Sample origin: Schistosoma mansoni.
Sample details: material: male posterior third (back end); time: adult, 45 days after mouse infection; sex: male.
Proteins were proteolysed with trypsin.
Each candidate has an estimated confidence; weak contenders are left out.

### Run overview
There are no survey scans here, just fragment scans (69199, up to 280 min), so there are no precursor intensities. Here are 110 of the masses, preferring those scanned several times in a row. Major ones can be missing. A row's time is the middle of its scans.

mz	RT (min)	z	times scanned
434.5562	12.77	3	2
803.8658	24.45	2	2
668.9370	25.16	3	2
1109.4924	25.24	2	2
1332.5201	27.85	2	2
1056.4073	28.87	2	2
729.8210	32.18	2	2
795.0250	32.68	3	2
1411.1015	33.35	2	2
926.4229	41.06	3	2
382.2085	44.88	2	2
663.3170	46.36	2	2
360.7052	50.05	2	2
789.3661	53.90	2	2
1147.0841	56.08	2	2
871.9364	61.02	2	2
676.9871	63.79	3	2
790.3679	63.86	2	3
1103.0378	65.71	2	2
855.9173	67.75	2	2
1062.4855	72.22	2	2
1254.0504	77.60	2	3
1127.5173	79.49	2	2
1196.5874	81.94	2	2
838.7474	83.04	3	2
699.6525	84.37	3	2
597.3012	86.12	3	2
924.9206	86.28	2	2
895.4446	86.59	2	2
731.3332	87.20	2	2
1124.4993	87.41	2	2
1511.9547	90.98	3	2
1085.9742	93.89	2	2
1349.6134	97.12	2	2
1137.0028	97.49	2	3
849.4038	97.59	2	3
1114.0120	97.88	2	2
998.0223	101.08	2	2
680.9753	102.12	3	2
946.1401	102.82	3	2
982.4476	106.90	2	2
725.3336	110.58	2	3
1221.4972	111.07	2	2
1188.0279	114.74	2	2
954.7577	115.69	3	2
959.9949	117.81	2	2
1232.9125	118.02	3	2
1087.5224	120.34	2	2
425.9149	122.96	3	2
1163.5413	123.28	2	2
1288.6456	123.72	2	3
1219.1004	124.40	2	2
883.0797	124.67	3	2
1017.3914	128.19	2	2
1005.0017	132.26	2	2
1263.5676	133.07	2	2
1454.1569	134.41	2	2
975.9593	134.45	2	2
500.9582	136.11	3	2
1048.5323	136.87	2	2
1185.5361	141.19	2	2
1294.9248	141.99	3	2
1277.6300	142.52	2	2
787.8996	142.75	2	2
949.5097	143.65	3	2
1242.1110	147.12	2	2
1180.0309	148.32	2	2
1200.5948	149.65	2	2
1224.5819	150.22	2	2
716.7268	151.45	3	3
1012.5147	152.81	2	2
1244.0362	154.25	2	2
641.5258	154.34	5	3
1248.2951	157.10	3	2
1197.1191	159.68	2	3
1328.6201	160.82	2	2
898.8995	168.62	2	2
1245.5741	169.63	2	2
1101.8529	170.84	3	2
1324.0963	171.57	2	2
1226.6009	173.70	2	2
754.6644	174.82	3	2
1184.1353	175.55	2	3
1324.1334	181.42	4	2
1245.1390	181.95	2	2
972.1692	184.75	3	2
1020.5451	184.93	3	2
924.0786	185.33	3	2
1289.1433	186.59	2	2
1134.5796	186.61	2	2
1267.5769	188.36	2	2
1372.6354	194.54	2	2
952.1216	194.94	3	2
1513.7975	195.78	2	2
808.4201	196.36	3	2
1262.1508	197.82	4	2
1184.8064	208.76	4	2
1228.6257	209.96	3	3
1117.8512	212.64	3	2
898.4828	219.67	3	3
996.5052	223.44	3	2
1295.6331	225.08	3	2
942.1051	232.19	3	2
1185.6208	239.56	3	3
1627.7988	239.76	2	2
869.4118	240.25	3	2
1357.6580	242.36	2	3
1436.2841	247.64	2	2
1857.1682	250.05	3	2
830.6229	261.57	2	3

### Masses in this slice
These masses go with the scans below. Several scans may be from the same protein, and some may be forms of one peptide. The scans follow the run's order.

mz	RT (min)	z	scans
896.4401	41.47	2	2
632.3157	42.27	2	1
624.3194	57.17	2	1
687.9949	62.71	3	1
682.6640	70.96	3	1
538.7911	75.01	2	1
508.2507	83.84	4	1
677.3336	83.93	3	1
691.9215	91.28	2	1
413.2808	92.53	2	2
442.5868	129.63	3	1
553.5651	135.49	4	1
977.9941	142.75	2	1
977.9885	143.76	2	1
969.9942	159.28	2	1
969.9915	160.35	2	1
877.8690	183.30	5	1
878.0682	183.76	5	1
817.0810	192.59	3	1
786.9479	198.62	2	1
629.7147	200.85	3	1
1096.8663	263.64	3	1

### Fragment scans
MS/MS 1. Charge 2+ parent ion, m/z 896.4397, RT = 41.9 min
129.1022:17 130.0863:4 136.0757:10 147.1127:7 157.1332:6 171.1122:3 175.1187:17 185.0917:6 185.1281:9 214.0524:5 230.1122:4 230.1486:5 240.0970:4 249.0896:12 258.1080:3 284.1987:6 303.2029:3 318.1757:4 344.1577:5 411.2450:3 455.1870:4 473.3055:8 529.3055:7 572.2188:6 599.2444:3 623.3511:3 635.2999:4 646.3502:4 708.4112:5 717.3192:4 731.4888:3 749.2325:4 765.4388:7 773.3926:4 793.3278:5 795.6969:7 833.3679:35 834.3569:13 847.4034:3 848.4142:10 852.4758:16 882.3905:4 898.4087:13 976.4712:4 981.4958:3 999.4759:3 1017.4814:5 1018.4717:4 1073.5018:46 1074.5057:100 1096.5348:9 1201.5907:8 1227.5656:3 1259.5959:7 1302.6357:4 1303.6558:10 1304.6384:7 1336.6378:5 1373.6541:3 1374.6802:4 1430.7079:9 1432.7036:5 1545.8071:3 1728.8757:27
Assignment: TM[+15.9949]LGATKPEASC[+57.0215]PGSIR - firm
Protein: Nucleoside diphosphate kinase (Smp_092750, A0A3Q0KJ78)
What each peak is: 1073.5018 (y10), 175.1187 (y1), 249.0896 (b2), 1430.7079 (y14), 1201.5907 (y11), 529.3055 (y5), 185.0917 (b2-CH4SO), 344.1577 (b3-H2O), 1302.6357 (y12), 999.4759 (b10-NH3), 847.4034 (y8)

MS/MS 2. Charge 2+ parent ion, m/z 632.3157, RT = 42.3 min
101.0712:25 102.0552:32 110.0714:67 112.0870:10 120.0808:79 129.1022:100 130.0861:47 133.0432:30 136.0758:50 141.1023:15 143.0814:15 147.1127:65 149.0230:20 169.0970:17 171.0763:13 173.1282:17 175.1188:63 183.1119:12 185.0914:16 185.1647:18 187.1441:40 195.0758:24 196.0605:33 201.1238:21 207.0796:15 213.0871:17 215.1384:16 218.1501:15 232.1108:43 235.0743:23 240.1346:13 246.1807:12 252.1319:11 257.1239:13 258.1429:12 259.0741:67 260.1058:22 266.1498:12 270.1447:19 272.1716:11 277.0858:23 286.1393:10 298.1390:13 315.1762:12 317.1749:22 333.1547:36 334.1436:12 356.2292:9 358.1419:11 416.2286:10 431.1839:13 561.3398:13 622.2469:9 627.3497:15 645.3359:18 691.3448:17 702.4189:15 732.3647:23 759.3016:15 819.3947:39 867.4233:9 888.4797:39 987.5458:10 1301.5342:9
Assignment: EM[+15.9949]VGETNLQVK - firm
Protein: Serine/threonine protein phosphatase 2a regulatory subunit A, putative (G4LUR0)
What each peak is: 129.1022 (y1-H2O), 259.0741 (b2-H2O), 147.1127 (y1), 130.0861 (y1-NH3), 888.4797 (y8), 102.0552 (a1), 101.0712 (immonium Q), 277.0858 (b2), 213.0871 (b2-CH4SO), 759.3016 (b7-H2O), 702.4189 (y6), 246.1807 (y2), 358.1419 (b3-H2O), 987.5458 (y9), 286.1393 (VGE internal), 416.2286 (y7(2+)), 356.2292 (y3-H2O)

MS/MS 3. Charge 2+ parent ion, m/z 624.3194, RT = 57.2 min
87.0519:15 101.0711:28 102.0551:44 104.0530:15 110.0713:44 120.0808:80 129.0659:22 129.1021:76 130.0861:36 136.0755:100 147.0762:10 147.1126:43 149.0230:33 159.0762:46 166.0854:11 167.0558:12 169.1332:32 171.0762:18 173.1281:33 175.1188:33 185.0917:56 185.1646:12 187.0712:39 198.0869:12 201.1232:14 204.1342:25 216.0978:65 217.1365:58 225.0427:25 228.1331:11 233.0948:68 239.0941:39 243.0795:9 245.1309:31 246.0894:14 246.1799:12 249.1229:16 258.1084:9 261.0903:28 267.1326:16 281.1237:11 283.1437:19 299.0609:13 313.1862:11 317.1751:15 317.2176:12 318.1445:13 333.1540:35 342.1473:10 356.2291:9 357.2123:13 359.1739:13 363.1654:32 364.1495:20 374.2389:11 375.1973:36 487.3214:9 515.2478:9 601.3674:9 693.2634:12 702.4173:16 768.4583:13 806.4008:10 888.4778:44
Against scan 2, the neutral mass is about 15.99 Da lighter. Shared peaks include scan 2's y1, y2, y6 and y8. Shifted by that mass: scan 2's b2 to 261.0903.
Assignment: EMVGETNLQVK - firm
Protein: Serine/threonine protein phosphatase 2a regulatory subunit A, putative (G4LUR0)
What each peak is: 129.1021 (y1-H2O), 233.0948 (a2), 102.0551 (a1), 888.4778 (y8), 147.1126 (y1), 130.0861 (y1-NH3), 101.0711 (immonium Q), 261.0903 (b2), 702.4173 (y6), 104.0530 (immonium M), 357.2123 (y3-NH3), 246.1799 (y2), 374.2389 (y3), 342.1473 (b3-H2O), 487.3214 (y4), 243.0795 (b2-H2O), 601.3674 (y5), 356.2291 (y3-H2O)

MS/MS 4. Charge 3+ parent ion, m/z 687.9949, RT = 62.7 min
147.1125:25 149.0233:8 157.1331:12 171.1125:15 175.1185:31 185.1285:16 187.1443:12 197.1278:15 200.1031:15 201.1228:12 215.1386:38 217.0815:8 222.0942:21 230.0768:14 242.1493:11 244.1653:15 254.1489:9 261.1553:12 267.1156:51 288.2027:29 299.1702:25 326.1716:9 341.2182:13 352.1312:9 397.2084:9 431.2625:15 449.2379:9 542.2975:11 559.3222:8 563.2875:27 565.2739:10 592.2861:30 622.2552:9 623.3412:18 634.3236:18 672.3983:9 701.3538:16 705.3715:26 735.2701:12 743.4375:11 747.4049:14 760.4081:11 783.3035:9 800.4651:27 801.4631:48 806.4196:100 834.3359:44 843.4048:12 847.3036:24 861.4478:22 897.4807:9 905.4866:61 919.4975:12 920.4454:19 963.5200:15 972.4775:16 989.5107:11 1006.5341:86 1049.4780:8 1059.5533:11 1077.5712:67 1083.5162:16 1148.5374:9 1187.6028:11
Assignment: M[+15.9949]M[+15.9949]HASEQLLQTHYEALK - good
Protein: Nucleoside diphosphate kinase (Smp_092750, A0A3Q0KJ78)
What each peak is: 147.1125 (y1), 847.3036 (b7), 861.4478 (y7), 623.3412 (y5), 972.4775 (y8-NH3), 989.5107 (y8), 760.4081 (y6)
Looks chimeric with: VAQATVTIMNTAR (2+), giving 171.1125 (b2), 175.1185 (y1), 299.1702 (b3), 592.2861 (y5), 705.3715 (y6), 806.4196 (y7), 905.4866 (y8), 1006.5341 (y9), 1077.5712 (y10)

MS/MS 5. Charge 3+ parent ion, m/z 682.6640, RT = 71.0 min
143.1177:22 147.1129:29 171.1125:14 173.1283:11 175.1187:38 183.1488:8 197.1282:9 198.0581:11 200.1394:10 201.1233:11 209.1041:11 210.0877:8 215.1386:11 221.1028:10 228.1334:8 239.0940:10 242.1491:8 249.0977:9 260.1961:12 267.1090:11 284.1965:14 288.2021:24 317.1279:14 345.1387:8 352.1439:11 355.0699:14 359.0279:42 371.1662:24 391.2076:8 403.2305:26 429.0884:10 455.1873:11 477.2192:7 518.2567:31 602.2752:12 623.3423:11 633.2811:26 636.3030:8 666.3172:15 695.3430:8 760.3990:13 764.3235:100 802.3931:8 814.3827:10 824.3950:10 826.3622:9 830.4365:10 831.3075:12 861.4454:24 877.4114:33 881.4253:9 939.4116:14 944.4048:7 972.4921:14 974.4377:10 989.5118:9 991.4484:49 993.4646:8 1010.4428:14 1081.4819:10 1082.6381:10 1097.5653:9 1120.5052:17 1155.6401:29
Compared with scan 4, the neutral mass is about 15.99 Da lighter. The peaks in common include that scan's y1, y5, y6, y7 and y8. Shifted by that mass: scan 4's b7 to 831.3075.
Assignment: MM[+15.9949]HASEQLLQTHYEALK - tentative; else M[+15.9949]MHASEQLLQTHYEALK - speculative
The peaks do not settle the modification site.
Protein: Nucleoside diphosphate kinase (Smp_092750, A0A3Q0KJ78)
What each peak is for the first candidate: 147.1129 (y1), 861.4454 (y7), 972.4921 (y8-NH3), 760.3990 (y6), 260.1961 (y2), 831.3075 (b7), 623.3423 (y5), 352.1439 (b3-CH4SO), 989.5118 (y8), 944.4048 (b8)

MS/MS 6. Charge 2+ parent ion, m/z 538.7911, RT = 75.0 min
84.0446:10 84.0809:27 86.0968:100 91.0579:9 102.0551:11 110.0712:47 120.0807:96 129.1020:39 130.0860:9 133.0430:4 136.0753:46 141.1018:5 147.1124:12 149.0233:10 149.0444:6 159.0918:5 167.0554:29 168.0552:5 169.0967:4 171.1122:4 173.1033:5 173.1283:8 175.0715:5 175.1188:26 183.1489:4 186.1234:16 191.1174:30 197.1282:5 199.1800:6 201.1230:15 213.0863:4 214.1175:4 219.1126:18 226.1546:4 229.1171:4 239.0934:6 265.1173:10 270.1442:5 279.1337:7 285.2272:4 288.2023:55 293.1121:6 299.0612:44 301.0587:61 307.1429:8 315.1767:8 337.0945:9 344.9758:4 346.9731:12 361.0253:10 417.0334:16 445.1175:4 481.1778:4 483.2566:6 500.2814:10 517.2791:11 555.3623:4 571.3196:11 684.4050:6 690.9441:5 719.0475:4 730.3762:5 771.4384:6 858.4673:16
Assignment: FASSLAPDIR - firm
Protein: Serine/threonine protein phosphatase 2a regulatory subunit A, putative (G4LUR0)
What each peak is: 86.0968 (immonium L/I), 120.0807 (immonium F), 288.2023 (y2), 191.1174 (a2), 175.1188 (y1), 219.1126 (b2), 858.4673 (y8), 571.3196 (y5), 500.2814 (y4), 771.4384 (y7), 684.4050 (y6), 483.2566 (y4-NH3)

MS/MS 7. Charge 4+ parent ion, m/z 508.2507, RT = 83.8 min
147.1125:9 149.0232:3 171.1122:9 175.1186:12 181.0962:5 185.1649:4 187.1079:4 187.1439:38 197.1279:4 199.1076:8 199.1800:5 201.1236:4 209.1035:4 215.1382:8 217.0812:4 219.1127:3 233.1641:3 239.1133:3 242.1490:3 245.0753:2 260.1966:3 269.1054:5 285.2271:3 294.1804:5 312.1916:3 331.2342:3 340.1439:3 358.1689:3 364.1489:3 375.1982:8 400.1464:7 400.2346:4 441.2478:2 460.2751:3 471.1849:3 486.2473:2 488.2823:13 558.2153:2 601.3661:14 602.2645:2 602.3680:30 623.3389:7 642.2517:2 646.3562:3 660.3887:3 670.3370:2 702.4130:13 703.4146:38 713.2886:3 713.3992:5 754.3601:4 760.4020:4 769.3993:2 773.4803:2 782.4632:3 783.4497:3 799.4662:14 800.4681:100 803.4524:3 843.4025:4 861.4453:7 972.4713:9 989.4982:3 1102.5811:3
Relative to scan 4, the neutral mass is about 31.99 Da lighter. The peaks in common include that scan's y1, y5, y6, y7 and y8.
Assignment: MMHASEQLLQTHYEALK - good
Protein: Nucleoside diphosphate kinase (Smp_092750, A0A3Q0KJ78)
What each peak is: 147.1125 (y1), 972.4713 (y8-NH3), 400.1464 (b3), 861.4453 (y7), 623.3389 (y5), 760.4020 (y6), 1102.5811 (y9), 260.1966 (y2), 460.2751 (y4), 331.2342 (y3), 471.1849 (b4), 989.4982 (y8), 558.2153 (b5), 486.2473 (y8-H2O(2+)), 245.0753 (b2-H2O)
Looks chimeric with: TLPTLLAER (2+), giving 175.1186 (y1), 215.1382 (b2), 312.1916 (b3), 375.1982 (y3), 488.2823 (y4), 601.3661 (y5), 702.4130 (y6), 799.4662 (y7)

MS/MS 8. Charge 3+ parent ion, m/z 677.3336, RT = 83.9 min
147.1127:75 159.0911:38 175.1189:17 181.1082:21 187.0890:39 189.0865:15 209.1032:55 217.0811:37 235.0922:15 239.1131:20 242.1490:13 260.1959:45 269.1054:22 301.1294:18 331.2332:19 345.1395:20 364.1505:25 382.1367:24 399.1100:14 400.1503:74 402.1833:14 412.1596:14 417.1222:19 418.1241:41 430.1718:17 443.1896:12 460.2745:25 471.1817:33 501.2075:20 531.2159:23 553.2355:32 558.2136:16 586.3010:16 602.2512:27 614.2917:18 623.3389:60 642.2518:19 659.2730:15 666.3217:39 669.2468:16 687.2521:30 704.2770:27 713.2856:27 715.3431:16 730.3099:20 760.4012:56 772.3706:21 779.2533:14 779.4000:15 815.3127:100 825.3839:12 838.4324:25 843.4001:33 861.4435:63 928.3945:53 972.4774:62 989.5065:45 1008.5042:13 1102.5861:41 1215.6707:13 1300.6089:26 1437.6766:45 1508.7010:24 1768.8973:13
Same neutral mass as scan 7, at another charge and at about the same time. The peaks in common include that scan's y2, y3, y4, y5, y6, y7, y8 and y9.
Assignment: MMHASEQLLQTHYEALK - firm
Protein: Nucleoside diphosphate kinase (Smp_092750, A0A3Q0KJ78)
What each peak is: 815.3127 (b7), 147.1127 (y1), 400.1503 (b3), 861.4435 (y7), 972.4774 (y8-NH3), 623.3389 (y5), 760.4012 (y6), 209.1032 (HA internal), 928.3945 (b8), 260.1959 (y2), 989.5065 (y8), 1102.5861 (y9), 217.0811 (SE internal), 471.1817 (b4), 687.2521 (b6), 364.1505 (YEA internal), 460.2745 (y4), 382.1367 (b3-H2O), 531.2159 (THYE internal), 269.1054 (MH internal), 181.1082 (HA-CO internal), 239.1131 (TH internal), 345.1395 (SEQ internal), 501.2075 (HYEA internal), 331.2332 (y3), 301.1294 (HY internal), 430.1718 (HYE internal), 558.2136 (b5), 669.2468 (b6-H2O), 235.0922 (a2), 189.0865 (SE-CO internal), 412.1596 (HYE-H2O internal), 242.1490 (QL internal), 1215.6707 (y10), 443.1896 (a4)

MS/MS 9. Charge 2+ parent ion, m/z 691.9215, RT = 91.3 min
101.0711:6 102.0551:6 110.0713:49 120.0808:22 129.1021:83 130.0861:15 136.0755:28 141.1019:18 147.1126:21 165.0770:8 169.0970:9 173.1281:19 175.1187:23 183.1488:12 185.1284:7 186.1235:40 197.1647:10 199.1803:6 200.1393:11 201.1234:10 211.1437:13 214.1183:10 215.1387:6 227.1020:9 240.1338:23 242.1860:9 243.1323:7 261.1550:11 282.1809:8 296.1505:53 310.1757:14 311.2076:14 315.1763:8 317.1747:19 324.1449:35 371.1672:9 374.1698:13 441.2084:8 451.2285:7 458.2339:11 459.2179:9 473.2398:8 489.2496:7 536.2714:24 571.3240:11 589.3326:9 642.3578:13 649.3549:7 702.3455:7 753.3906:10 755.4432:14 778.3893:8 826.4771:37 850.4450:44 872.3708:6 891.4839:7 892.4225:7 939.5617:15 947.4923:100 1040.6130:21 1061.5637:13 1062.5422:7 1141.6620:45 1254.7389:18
Assignment: KLTTIALALGPER - firm
Protein: Serine/threonine protein phosphatase 2a regulatory subunit A, putative (G4LUR0)
What each peak is: 1141.6620 (y11), 826.4771 (y8), 175.1187 (y1), 1040.6130 (y10), 1254.7389 (y12), 939.5617 (y9), 755.4432 (y7), 642.3578 (y6), 571.3240 (y5), 458.2339 (y4), 242.1860 (b2), 441.2084 (y4-NH3), 102.0551 (immonium E)

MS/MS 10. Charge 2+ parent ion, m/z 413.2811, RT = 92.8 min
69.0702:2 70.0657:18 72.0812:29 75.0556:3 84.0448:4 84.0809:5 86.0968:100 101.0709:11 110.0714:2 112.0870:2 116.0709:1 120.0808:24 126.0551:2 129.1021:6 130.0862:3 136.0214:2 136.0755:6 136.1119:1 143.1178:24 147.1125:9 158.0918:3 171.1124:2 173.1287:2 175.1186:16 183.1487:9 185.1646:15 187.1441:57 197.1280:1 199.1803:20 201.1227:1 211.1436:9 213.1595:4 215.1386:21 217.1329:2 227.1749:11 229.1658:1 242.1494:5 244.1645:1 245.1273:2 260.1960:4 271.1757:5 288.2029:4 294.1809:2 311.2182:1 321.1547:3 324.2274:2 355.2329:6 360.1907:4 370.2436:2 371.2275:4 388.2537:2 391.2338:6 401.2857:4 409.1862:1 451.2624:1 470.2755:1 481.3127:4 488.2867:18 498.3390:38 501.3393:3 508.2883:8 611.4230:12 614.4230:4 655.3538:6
Assignment: TLLPIIR - fair
Protein: Serine/threonine protein phosphatase 2a regulatory subunit A, putative (G4LUR0), if the peptide is right
What each peak is: 86.0968 (immonium L/I), 187.1441 (a2), 498.3390 (y4), 215.1386 (b2), 199.1803 (LL-CO internal), 70.0657 (immonium P), 175.1186 (y1), 611.4230 (y5), 227.1749 (LL internal), 183.1487 (LP-CO internal), 211.1436 (LP internal), 271.1757 (y2-NH3), 288.2029 (y2), 401.2857 (y3), 481.3127 (y4-NH3), 158.0918 (y1-NH3), 324.2274 (LLP internal), 112.0870 (immonium R-NH3), 197.1280 (b2-H2O)

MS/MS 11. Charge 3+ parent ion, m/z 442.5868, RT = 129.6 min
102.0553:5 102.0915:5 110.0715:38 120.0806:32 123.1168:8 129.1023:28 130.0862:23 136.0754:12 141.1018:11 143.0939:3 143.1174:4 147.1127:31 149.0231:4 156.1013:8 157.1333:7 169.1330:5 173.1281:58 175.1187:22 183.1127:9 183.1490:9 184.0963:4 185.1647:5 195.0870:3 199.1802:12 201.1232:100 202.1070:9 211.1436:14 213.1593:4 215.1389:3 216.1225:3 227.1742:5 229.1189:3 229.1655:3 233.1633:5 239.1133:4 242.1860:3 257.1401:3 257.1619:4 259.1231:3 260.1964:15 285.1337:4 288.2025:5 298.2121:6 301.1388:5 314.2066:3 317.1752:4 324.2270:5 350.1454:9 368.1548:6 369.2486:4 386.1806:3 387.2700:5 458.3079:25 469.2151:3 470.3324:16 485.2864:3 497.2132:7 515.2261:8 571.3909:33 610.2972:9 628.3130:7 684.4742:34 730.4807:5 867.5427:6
Assignment: DLETHFLPLIK - firm
Protein: Serine/threonine protein phosphatase 2a regulatory subunit A, putative (G4LUR0)
What each peak is: 201.1232 (a2), 110.0715 (immonium H), 120.0806 (immonium F), 147.1127 (y1), 129.1023 (y1-H2O), 130.0862 (y1-NH3), 470.3324 (y4), 260.1964 (y2), 350.1454 (ETH-H2O internal), 515.2261 (ETHF internal), 867.5427 (y7), 368.1548 (ETH internal), 324.2270 (LPL internal), 102.0553 (immonium E), 730.4807 (y6), 229.1189 (b2), 386.1806 (THF internal), 242.1860 (y2-H2O)

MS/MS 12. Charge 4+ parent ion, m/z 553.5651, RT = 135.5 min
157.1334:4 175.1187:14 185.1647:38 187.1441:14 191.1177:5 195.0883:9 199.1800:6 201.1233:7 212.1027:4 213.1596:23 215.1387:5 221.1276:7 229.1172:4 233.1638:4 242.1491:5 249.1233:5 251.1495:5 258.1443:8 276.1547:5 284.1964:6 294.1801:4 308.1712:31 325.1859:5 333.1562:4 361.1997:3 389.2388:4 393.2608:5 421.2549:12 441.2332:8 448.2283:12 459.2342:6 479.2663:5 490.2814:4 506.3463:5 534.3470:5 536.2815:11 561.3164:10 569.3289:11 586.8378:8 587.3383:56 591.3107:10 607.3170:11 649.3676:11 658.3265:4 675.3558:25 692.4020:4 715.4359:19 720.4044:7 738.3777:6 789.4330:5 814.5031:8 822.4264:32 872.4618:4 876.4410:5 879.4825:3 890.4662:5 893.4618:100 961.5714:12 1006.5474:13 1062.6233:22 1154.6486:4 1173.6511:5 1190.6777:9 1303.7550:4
Assignment: IGHLLDASTIQTFVKPTLEK - firm
Protein: Serine/threonine protein phosphatase 2a regulatory subunit A, putative (G4LUR0)
What each peak is: 587.3383 (y5), 308.1712 (b3), 1062.6233 (y9), 715.4359 (y6), 421.2549 (b4), 961.5714 (y8), 569.3289 (y5-H2O), 649.3676 (b6), 1190.6777 (y10), 258.1443 (y2-H2O), 441.2332 (PTLE internal), 814.5031 (y7), 586.8378 (y10-H2O(2+)), 720.4044 (b7), 890.4662 (b9-H2O), 393.2608 (a4), 1173.6511 (y10-NH3), 789.4330 (b8-H2O), 276.1547 (y2), 325.1859 (b6(2+)), 490.2814 (y4), 389.2388 (y3), 1303.7550 (y11)

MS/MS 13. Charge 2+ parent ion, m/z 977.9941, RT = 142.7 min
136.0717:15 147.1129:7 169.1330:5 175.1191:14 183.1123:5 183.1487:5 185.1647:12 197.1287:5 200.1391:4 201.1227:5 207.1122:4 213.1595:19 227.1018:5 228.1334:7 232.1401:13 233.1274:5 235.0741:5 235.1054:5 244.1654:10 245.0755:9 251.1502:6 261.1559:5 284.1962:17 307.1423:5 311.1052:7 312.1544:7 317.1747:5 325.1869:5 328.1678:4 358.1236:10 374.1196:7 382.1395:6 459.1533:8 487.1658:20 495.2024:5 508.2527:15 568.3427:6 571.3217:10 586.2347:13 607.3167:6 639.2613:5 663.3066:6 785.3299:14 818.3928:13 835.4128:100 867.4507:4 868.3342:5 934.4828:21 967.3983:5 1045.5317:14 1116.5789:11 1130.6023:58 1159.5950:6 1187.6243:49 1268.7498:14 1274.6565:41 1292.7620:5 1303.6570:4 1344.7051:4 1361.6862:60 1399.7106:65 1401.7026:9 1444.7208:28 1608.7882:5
Assignment: LVAYM[+15.9949]SSGPVVPMVFEGR - firm
Protein: Nucleoside diphosphate kinase (Smp_092750, A0A3Q0KJ78)
What each peak is: 835.4128 (y7), 1361.6862 (y13), 1130.6023 (y10), 1187.6243 (y11), 1274.6565 (y12), 1444.7208 (y14-CH4SO), 934.4828 (y8), 213.1595 (b2), 284.1962 (b3), 508.2527 (y4), 175.1191 (y1), 818.3928 (y7-NH3), 232.1401 (y2), 185.1647 (a2), 311.1052 (YM[+15.9949] internal), 607.3167 (y5), 169.1330 (PV-CO internal), 197.1287 (PV internal), 235.1054 (AY internal), 235.0741 (M[+15.9949]S internal), 328.1678 (VPM internal), 207.1122 (AY-CO internal)

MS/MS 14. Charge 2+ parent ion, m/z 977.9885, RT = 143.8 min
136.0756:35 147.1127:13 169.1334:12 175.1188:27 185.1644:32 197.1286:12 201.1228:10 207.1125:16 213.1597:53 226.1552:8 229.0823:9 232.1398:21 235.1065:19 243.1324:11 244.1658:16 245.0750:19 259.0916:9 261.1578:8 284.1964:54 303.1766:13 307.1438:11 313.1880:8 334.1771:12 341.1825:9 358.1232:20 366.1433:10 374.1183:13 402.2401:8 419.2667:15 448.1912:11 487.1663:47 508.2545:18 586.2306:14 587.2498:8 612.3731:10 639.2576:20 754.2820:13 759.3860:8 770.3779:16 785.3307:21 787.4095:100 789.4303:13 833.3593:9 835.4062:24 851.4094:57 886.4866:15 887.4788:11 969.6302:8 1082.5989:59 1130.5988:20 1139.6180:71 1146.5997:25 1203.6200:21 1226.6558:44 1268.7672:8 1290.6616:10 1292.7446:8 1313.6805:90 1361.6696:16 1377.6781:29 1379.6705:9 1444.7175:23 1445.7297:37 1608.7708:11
The same precursor as scan 13. A modification may sit on another residue here, which would move the fragments between the two sites. The peaks in common include scan 13's b2, b3, y1, y2 and y4.
Assignment: LVAYMSSGPVVPM[+15.9949]VFEGR - firm
Protein: Nucleoside diphosphate kinase (Smp_092750, A0A3Q0KJ78)
What each peak is: 787.4095 (y7-CH4SO), 1313.6805 (y13-CH4SO), 1139.6180 (y11-CH4SO), 1082.5989 (y10-CH4SO), 851.4094 (y7), 284.1964 (b3), 213.1597 (b2), 1226.6558 (y12-CH4SO), 1445.7297 (y14-CH4SO iso1), 136.0756 (immonium Y), 185.1644 (a2), 1377.6781 (y13), 175.1188 (y1), 1146.5997 (y10), 1444.7175 (y14-CH4SO), 1203.6200 (y11), 232.1398 (y2), 508.2545 (y4), 334.1771 (VAY internal), 1290.6616 (y12), 341.1825 (SGPV internal)

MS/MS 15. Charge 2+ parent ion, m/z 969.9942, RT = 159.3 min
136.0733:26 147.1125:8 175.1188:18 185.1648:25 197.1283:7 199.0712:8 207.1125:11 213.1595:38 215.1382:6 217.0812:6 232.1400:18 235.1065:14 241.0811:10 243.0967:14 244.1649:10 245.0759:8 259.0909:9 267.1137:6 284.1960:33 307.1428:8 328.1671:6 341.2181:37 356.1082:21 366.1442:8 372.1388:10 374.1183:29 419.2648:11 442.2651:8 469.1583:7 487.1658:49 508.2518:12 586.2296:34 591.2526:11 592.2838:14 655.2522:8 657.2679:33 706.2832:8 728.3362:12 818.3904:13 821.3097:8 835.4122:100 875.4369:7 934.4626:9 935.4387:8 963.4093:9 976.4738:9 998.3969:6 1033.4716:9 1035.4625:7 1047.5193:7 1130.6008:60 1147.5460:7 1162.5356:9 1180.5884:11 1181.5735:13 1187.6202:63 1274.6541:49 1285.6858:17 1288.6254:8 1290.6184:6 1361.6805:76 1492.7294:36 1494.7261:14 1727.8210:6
Against scan 14, the neutral mass is about 15.99 Da lighter. Recurring here: that scan's b2, b3, y1, y2 and y4. Moved by the same mass: scan 14's y7 to 835.4122, y10 to 1130.6008, y11 to 1187.6202, y12 to 1274.6541, y13 to 1361.6805.
Assignment: LVAYMSSGPVVPMVFEGR - firm
Protein: Nucleoside diphosphate kinase (Smp_092750, A0A3Q0KJ78)
What each peak is: 835.4122 (y7), 1361.6805 (y13), 1187.6202 (y11), 1130.6008 (y10), 1274.6541 (y12), 213.1595 (b2), 1492.7294 (y14), 284.1960 (b3), 136.0733 (immonium Y), 185.1648 (a2), 175.1188 (y1), 232.1400 (y2), 235.1065 (AY internal), 818.3904 (y7-NH3), 508.2518 (y4), 207.1125 (AY-CO internal), 197.1283 (PV internal), 328.1671 (VPM internal)

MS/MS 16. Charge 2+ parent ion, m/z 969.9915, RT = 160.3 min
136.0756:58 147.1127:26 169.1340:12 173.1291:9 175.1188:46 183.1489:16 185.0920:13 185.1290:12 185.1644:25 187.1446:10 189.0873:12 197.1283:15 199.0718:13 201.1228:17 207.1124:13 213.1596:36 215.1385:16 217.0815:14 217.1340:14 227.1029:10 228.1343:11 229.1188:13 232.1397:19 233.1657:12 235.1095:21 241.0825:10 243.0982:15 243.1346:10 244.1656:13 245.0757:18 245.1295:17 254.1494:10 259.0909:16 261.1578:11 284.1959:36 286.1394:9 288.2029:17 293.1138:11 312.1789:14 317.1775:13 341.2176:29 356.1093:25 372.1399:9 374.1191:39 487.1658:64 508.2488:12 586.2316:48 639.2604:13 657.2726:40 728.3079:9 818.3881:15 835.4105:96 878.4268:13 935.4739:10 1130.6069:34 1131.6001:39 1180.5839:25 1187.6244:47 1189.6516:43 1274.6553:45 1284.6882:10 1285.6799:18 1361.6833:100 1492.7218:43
Same precursor as scan 15. The peaks in common include scan 15's y2, y4, y7, y10, y11, y12, y13 and y14.
Assignment: LVAYMSSGPVVPMVFEGR - firm
Protein: Nucleoside diphosphate kinase (Smp_092750, A0A3Q0KJ78)
What each peak is: 1361.6833 (y13), 835.4105 (y7), 136.0756 (immonium Y), 1187.6244 (y11), 175.1188 (y1), 1274.6553 (y12), 1492.7218 (y14), 284.1959 (b3), 213.1596 (b2), 1130.6069 (y10), 185.1644 (a2), 232.1397 (y2), 197.1283 (PV internal), 818.3881 (y7-NH3), 508.2488 (y4), 169.1340 (PV-CO internal), 254.1494 (GPV internal)

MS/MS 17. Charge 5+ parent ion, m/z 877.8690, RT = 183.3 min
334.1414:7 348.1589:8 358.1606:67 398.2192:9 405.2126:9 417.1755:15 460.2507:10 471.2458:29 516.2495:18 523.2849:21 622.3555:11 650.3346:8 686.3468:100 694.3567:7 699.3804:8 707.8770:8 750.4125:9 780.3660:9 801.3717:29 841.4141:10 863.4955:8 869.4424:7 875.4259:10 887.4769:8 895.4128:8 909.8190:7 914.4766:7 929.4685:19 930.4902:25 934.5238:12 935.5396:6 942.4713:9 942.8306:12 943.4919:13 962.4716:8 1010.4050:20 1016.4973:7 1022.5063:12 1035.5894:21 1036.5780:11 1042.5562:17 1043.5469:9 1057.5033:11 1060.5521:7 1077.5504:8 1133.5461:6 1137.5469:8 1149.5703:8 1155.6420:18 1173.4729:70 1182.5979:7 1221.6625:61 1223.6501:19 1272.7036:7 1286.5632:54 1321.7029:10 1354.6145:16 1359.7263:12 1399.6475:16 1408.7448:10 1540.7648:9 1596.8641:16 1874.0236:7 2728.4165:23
Assignment: YQLADHITDLQAAVKPQ[+0.9840]LAGQHLVDVYQILLKDPEGEVR - speculative; else YQLADHITDLQAAVKPQLAGQ[+0.9840]HLVDVYQILLKDPEGEVR - speculative; else YQLADHITDLQAAVKPQLAGQHLVDVYQ[+0.9840]ILLKDPEGEVR - speculative; else YQLADHITDLQ[+0.9840]AAVKPQLAGQHLVDVYQILLKDPEGEVR - speculative
The peaks do not settle the modification site.
Protein: Serine/threonine protein phosphatase 2a regulatory subunit A, putative (G4LUR0), if the peptide is right
What each peak is for the first candidate: 686.3468 (y6), 801.3717 (y7), 929.4685 (y8), 1155.6420 (y10), 1042.5562 (y9), 1359.7263 (y24(2+)), 942.8306 (b26(3+)), 1057.5033 (b9), 460.2507 (y4), 841.4141 (b7), 405.2126 (b3), 942.4713 (b8), 887.4769 (y15(2+)), 1077.5504 (b29(3+)), 914.4766 (a8), 909.8190 (b25(3+))

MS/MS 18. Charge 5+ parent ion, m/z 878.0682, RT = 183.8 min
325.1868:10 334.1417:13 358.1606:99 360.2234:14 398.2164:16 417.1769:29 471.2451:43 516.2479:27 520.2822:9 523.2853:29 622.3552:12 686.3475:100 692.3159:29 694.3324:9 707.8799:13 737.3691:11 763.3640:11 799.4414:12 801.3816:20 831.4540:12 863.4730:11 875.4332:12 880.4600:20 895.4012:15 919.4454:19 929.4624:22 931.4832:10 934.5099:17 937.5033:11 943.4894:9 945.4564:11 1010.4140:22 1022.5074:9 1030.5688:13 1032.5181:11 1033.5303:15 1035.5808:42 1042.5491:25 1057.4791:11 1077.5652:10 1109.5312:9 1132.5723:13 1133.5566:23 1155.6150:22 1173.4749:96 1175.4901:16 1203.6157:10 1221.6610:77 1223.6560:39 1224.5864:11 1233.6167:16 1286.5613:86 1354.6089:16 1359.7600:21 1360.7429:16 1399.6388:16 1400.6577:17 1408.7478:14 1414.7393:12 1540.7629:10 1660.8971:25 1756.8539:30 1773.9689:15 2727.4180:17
Assignment: YQLADHITDLQ[+0.9840]AAVKPQLAGQHLVDVYQILLKDPEGEVR via the M+1 peak - tentative; else YQLADHITDLQAAVKPQLAGQHLVDVYQ[+0.9840]ILLKDPEGEVR via the M+1 peak - speculative; else YQ[+0.9840]LADHITDLQAAVKPQLAGQHLVDVYQILLKDPEGEVR via the M+1 peak - speculative; else YQLADHITDLQAAVKPQLAGQHLVDVYQILLKDPEGEVR via the M+2 peak - speculative
A deamidated peptide is hard to tell from a heavier isotope of the unmodified one.
Protein: Serine/threonine protein phosphatase 2a regulatory subunit A, putative (G4LUR0), if the peptide is right
What each peak is for the first candidate: 686.3475 (y6), 1042.5491 (y9), 929.4624 (y8), 1155.6150 (y10), 801.3816 (y7), 2727.4180 (b25), 1773.9689 (y15), 831.4540 (y22(3+)), 1057.4791 (b9), 1540.7629 (b14), 1077.5652 (b29(3+))

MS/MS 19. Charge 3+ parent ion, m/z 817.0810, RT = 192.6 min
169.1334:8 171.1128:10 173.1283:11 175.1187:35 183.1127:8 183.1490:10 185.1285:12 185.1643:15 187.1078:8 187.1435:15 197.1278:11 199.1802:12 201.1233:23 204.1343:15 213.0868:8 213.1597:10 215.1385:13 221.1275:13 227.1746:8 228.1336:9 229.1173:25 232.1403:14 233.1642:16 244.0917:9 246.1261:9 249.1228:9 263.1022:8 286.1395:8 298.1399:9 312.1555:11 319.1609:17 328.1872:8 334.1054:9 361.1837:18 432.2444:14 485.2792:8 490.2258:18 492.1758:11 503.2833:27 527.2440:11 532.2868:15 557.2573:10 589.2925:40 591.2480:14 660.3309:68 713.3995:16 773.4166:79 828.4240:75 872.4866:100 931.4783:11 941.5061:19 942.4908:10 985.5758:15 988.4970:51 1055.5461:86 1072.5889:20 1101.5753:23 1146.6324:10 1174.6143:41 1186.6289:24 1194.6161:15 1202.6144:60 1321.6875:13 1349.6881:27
Assignment: LVN[+0.9840]STNLSESKTSHRVSSAQFR - tentative
Protein: Smp_127440 (A0A3Q0KL38), if the peptide is right
What each peak is: 828.4240 (b15(2+)), 175.1187 (y1), 185.1643 (a2), 213.1597 (b2), 328.1872 (b3)

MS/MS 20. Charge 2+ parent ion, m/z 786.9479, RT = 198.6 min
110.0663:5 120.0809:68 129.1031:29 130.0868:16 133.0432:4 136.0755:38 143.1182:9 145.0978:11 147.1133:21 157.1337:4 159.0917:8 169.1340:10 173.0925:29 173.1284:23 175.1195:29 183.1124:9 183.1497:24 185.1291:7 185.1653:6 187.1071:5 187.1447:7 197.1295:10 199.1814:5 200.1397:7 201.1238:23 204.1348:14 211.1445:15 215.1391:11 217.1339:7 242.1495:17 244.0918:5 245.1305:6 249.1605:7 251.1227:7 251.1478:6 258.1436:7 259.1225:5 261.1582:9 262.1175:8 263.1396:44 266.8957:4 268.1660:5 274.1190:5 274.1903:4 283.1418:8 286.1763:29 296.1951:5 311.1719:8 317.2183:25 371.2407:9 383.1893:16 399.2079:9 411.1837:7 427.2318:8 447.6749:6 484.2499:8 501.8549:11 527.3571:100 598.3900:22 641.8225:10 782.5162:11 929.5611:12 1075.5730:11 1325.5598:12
Assignment: TALAGVMM[+15.9949]ALAPLLGK - fair; else TALAGVM[+15.9949]MALAPLLGK - speculative
The peaks do not settle the modification site.
Protein: Serine/threonine protein phosphatase 2a regulatory subunit A, putative (G4LUR0)
What each peak is for the first candidate: 527.3571 (y5), 129.1031 (y1-H2O), 286.1763 (b3), 173.0925 (b2), 317.2183 (y3), 598.3900 (y6), 147.1133 (y1), 242.1495 (LAG internal), 130.0868 (y1-NH3), 204.1348 (y2), 782.5162 (y8), 145.0978 (a2), 187.1071 (y2-NH3), 268.1660 (b3-H2O)

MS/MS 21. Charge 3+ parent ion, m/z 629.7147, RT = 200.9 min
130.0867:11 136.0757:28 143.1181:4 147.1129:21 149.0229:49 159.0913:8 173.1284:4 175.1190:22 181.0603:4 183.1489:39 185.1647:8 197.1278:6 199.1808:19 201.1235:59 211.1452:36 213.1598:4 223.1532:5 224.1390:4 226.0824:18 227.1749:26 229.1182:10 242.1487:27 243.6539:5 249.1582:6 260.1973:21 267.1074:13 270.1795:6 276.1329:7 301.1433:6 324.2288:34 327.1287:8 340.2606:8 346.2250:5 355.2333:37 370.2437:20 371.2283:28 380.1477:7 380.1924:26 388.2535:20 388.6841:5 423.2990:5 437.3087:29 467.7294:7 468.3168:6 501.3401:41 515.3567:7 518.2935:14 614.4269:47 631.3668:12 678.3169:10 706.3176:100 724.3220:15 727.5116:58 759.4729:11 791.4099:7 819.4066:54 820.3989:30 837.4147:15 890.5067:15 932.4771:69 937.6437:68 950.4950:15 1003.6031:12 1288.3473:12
Assignment: ENTLEHLLPLLLIQLK - firm
Protein: Serine/threonine protein phosphatase 2a regulatory subunit A, putative (G4LUR0)
What each peak is: 706.3176 (b6-H2O), 932.4771 (b8-H2O), 937.6437 (y8), 727.5116 (y6), 819.4066 (b7-H2O), 614.4269 (y5), 501.3401 (y4), 183.1489 (LP-CO internal), 355.2333 (LIQ internal), 211.1452 (LP internal), 324.2288 (LLP internal), 820.3989 (b7-NH3), 371.2283 (y3-NH3), 242.1487 (IQ internal), 380.1924 (LEH internal), 227.1749 (LL internal), 147.1129 (y1), 260.1973 (y2), 388.2535 (y3), 370.2437 (y3-H2O), 199.1808 (LL-CO internal), 226.0824 (b2-H2O), 950.4950 (b8), 837.4147 (b7), 724.3220 (b6), 267.1074 (EH internal), 130.0867 (y1-NH3), 327.1287 (b3-H2O), 340.2606 (LLL internal), 468.3168 (LLIQ internal)

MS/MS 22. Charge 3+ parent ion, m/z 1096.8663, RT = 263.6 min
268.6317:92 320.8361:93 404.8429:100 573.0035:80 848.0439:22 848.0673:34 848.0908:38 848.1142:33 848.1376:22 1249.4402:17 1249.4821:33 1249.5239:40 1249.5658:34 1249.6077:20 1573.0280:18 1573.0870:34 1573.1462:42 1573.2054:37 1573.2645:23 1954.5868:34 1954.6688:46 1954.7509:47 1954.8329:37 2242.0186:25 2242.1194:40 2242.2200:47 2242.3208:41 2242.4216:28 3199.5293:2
Assignment: no confident match

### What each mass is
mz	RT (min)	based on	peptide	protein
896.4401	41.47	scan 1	TM[+15.9949]LGATKPEASC[+57.0215]PGSIR	Smp_092750
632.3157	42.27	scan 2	EM[+15.9949]VGETNLQVK	Serine/threonine protein phosphatase 2a regulatory subunit A, putative (G4LUR0)
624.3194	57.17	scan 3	EMVGETNLQVK	Serine/threonine protein phosphatase 2a regulatory subunit A, putative (G4LUR0)
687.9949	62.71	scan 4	M[+15.9949]M[+15.9949]HASEQLLQTHYEALK	Smp_092750
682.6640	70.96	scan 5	MM[+15.9949]HASEQLLQTHYEALK (site uncertain)	Smp_092750
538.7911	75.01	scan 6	FASSLAPDIR	Serine/threonine protein phosphatase 2a regulatory subunit A, putative (G4LUR0)
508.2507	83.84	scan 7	MMHASEQLLQTHYEALK	Smp_092750
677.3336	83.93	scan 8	MMHASEQLLQTHYEALK	Smp_092750
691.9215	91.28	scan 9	KLTTIALALGPER	Serine/threonine protein phosphatase 2a regulatory subunit A, putative (G4LUR0)
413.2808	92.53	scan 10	TLLPIIR (uncertain)	Serine/threonine protein phosphatase 2a regulatory subunit A, putative (G4LUR0), if the peptide is right
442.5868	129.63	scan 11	DLETHFLPLIK	Serine/threonine protein phosphatase 2a regulatory subunit A, putative (G4LUR0)
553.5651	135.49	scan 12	IGHLLDASTIQTFVKPTLEK	Serine/threonine protein phosphatase 2a regulatory subunit A, putative (G4LUR0)
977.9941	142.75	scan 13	LVAYM[+15.9949]SSGPVVPMVFEGR	Smp_092750
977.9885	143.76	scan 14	LVAYMSSGPVVPM[+15.9949]VFEGR	Smp_092750
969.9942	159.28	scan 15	LVAYMSSGPVVPMVFEGR	Smp_092750
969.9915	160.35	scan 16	LVAYMSSGPVVPMVFEGR	Smp_092750
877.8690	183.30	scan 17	YQLADHITDLQAAVKPQ[+0.9840]LAGQHLVDVYQILLKDPEGEVR (only a guess)	Serine/threonine protein phosphatase 2a regulatory subunit A, putative (G4LUR0), if the peptide is right
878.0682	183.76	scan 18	YQLADHITDLQ[+0.9840]AAVKPQLAGQHLVDVYQILLKDPEGEVR via the M+1 peak (only a guess)	Serine/threonine protein phosphatase 2a regulatory subunit A, putative (G4LUR0), if the peptide is right
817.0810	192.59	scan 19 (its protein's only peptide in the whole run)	LVN[+0.9840]STNLSESKTSHRVSSAQFR (only a guess)	Smp_127440 (A0A3Q0KL38), if the peptide is right (rests on one peptide)
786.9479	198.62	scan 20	TALAGVMM[+15.9949]ALAPLLGK (site uncertain)	Serine/threonine protein phosphatase 2a regulatory subunit A, putative (G4LUR0)
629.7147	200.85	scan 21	ENTLEHLLPLLLIQLK	Serine/threonine protein phosphatase 2a regulatory subunit A, putative (G4LUR0)
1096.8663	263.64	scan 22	unassigned	-

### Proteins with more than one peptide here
- Scans 1, 4, 5, 7, 8, 13, 14, 15 and 16: 3 peptides of Nucleoside diphosphate kinase (Smp_092750, A0A3Q0KJ78). These scans cover residues 31-47, 55-72 and 80-96 of its 143 residues.
- Scans 2, 3, 6, 9, 11, 12, 20 and 21: 7 peptides of Serine/threonine protein phosphatase 2a regulatory subunit A, putative (G4LUR0). These scans cover residues 34-46, 123-133, 310-319, 333-375 and 550-569 of its 594 residues. Scans 10, 17 and 18 may belong here too.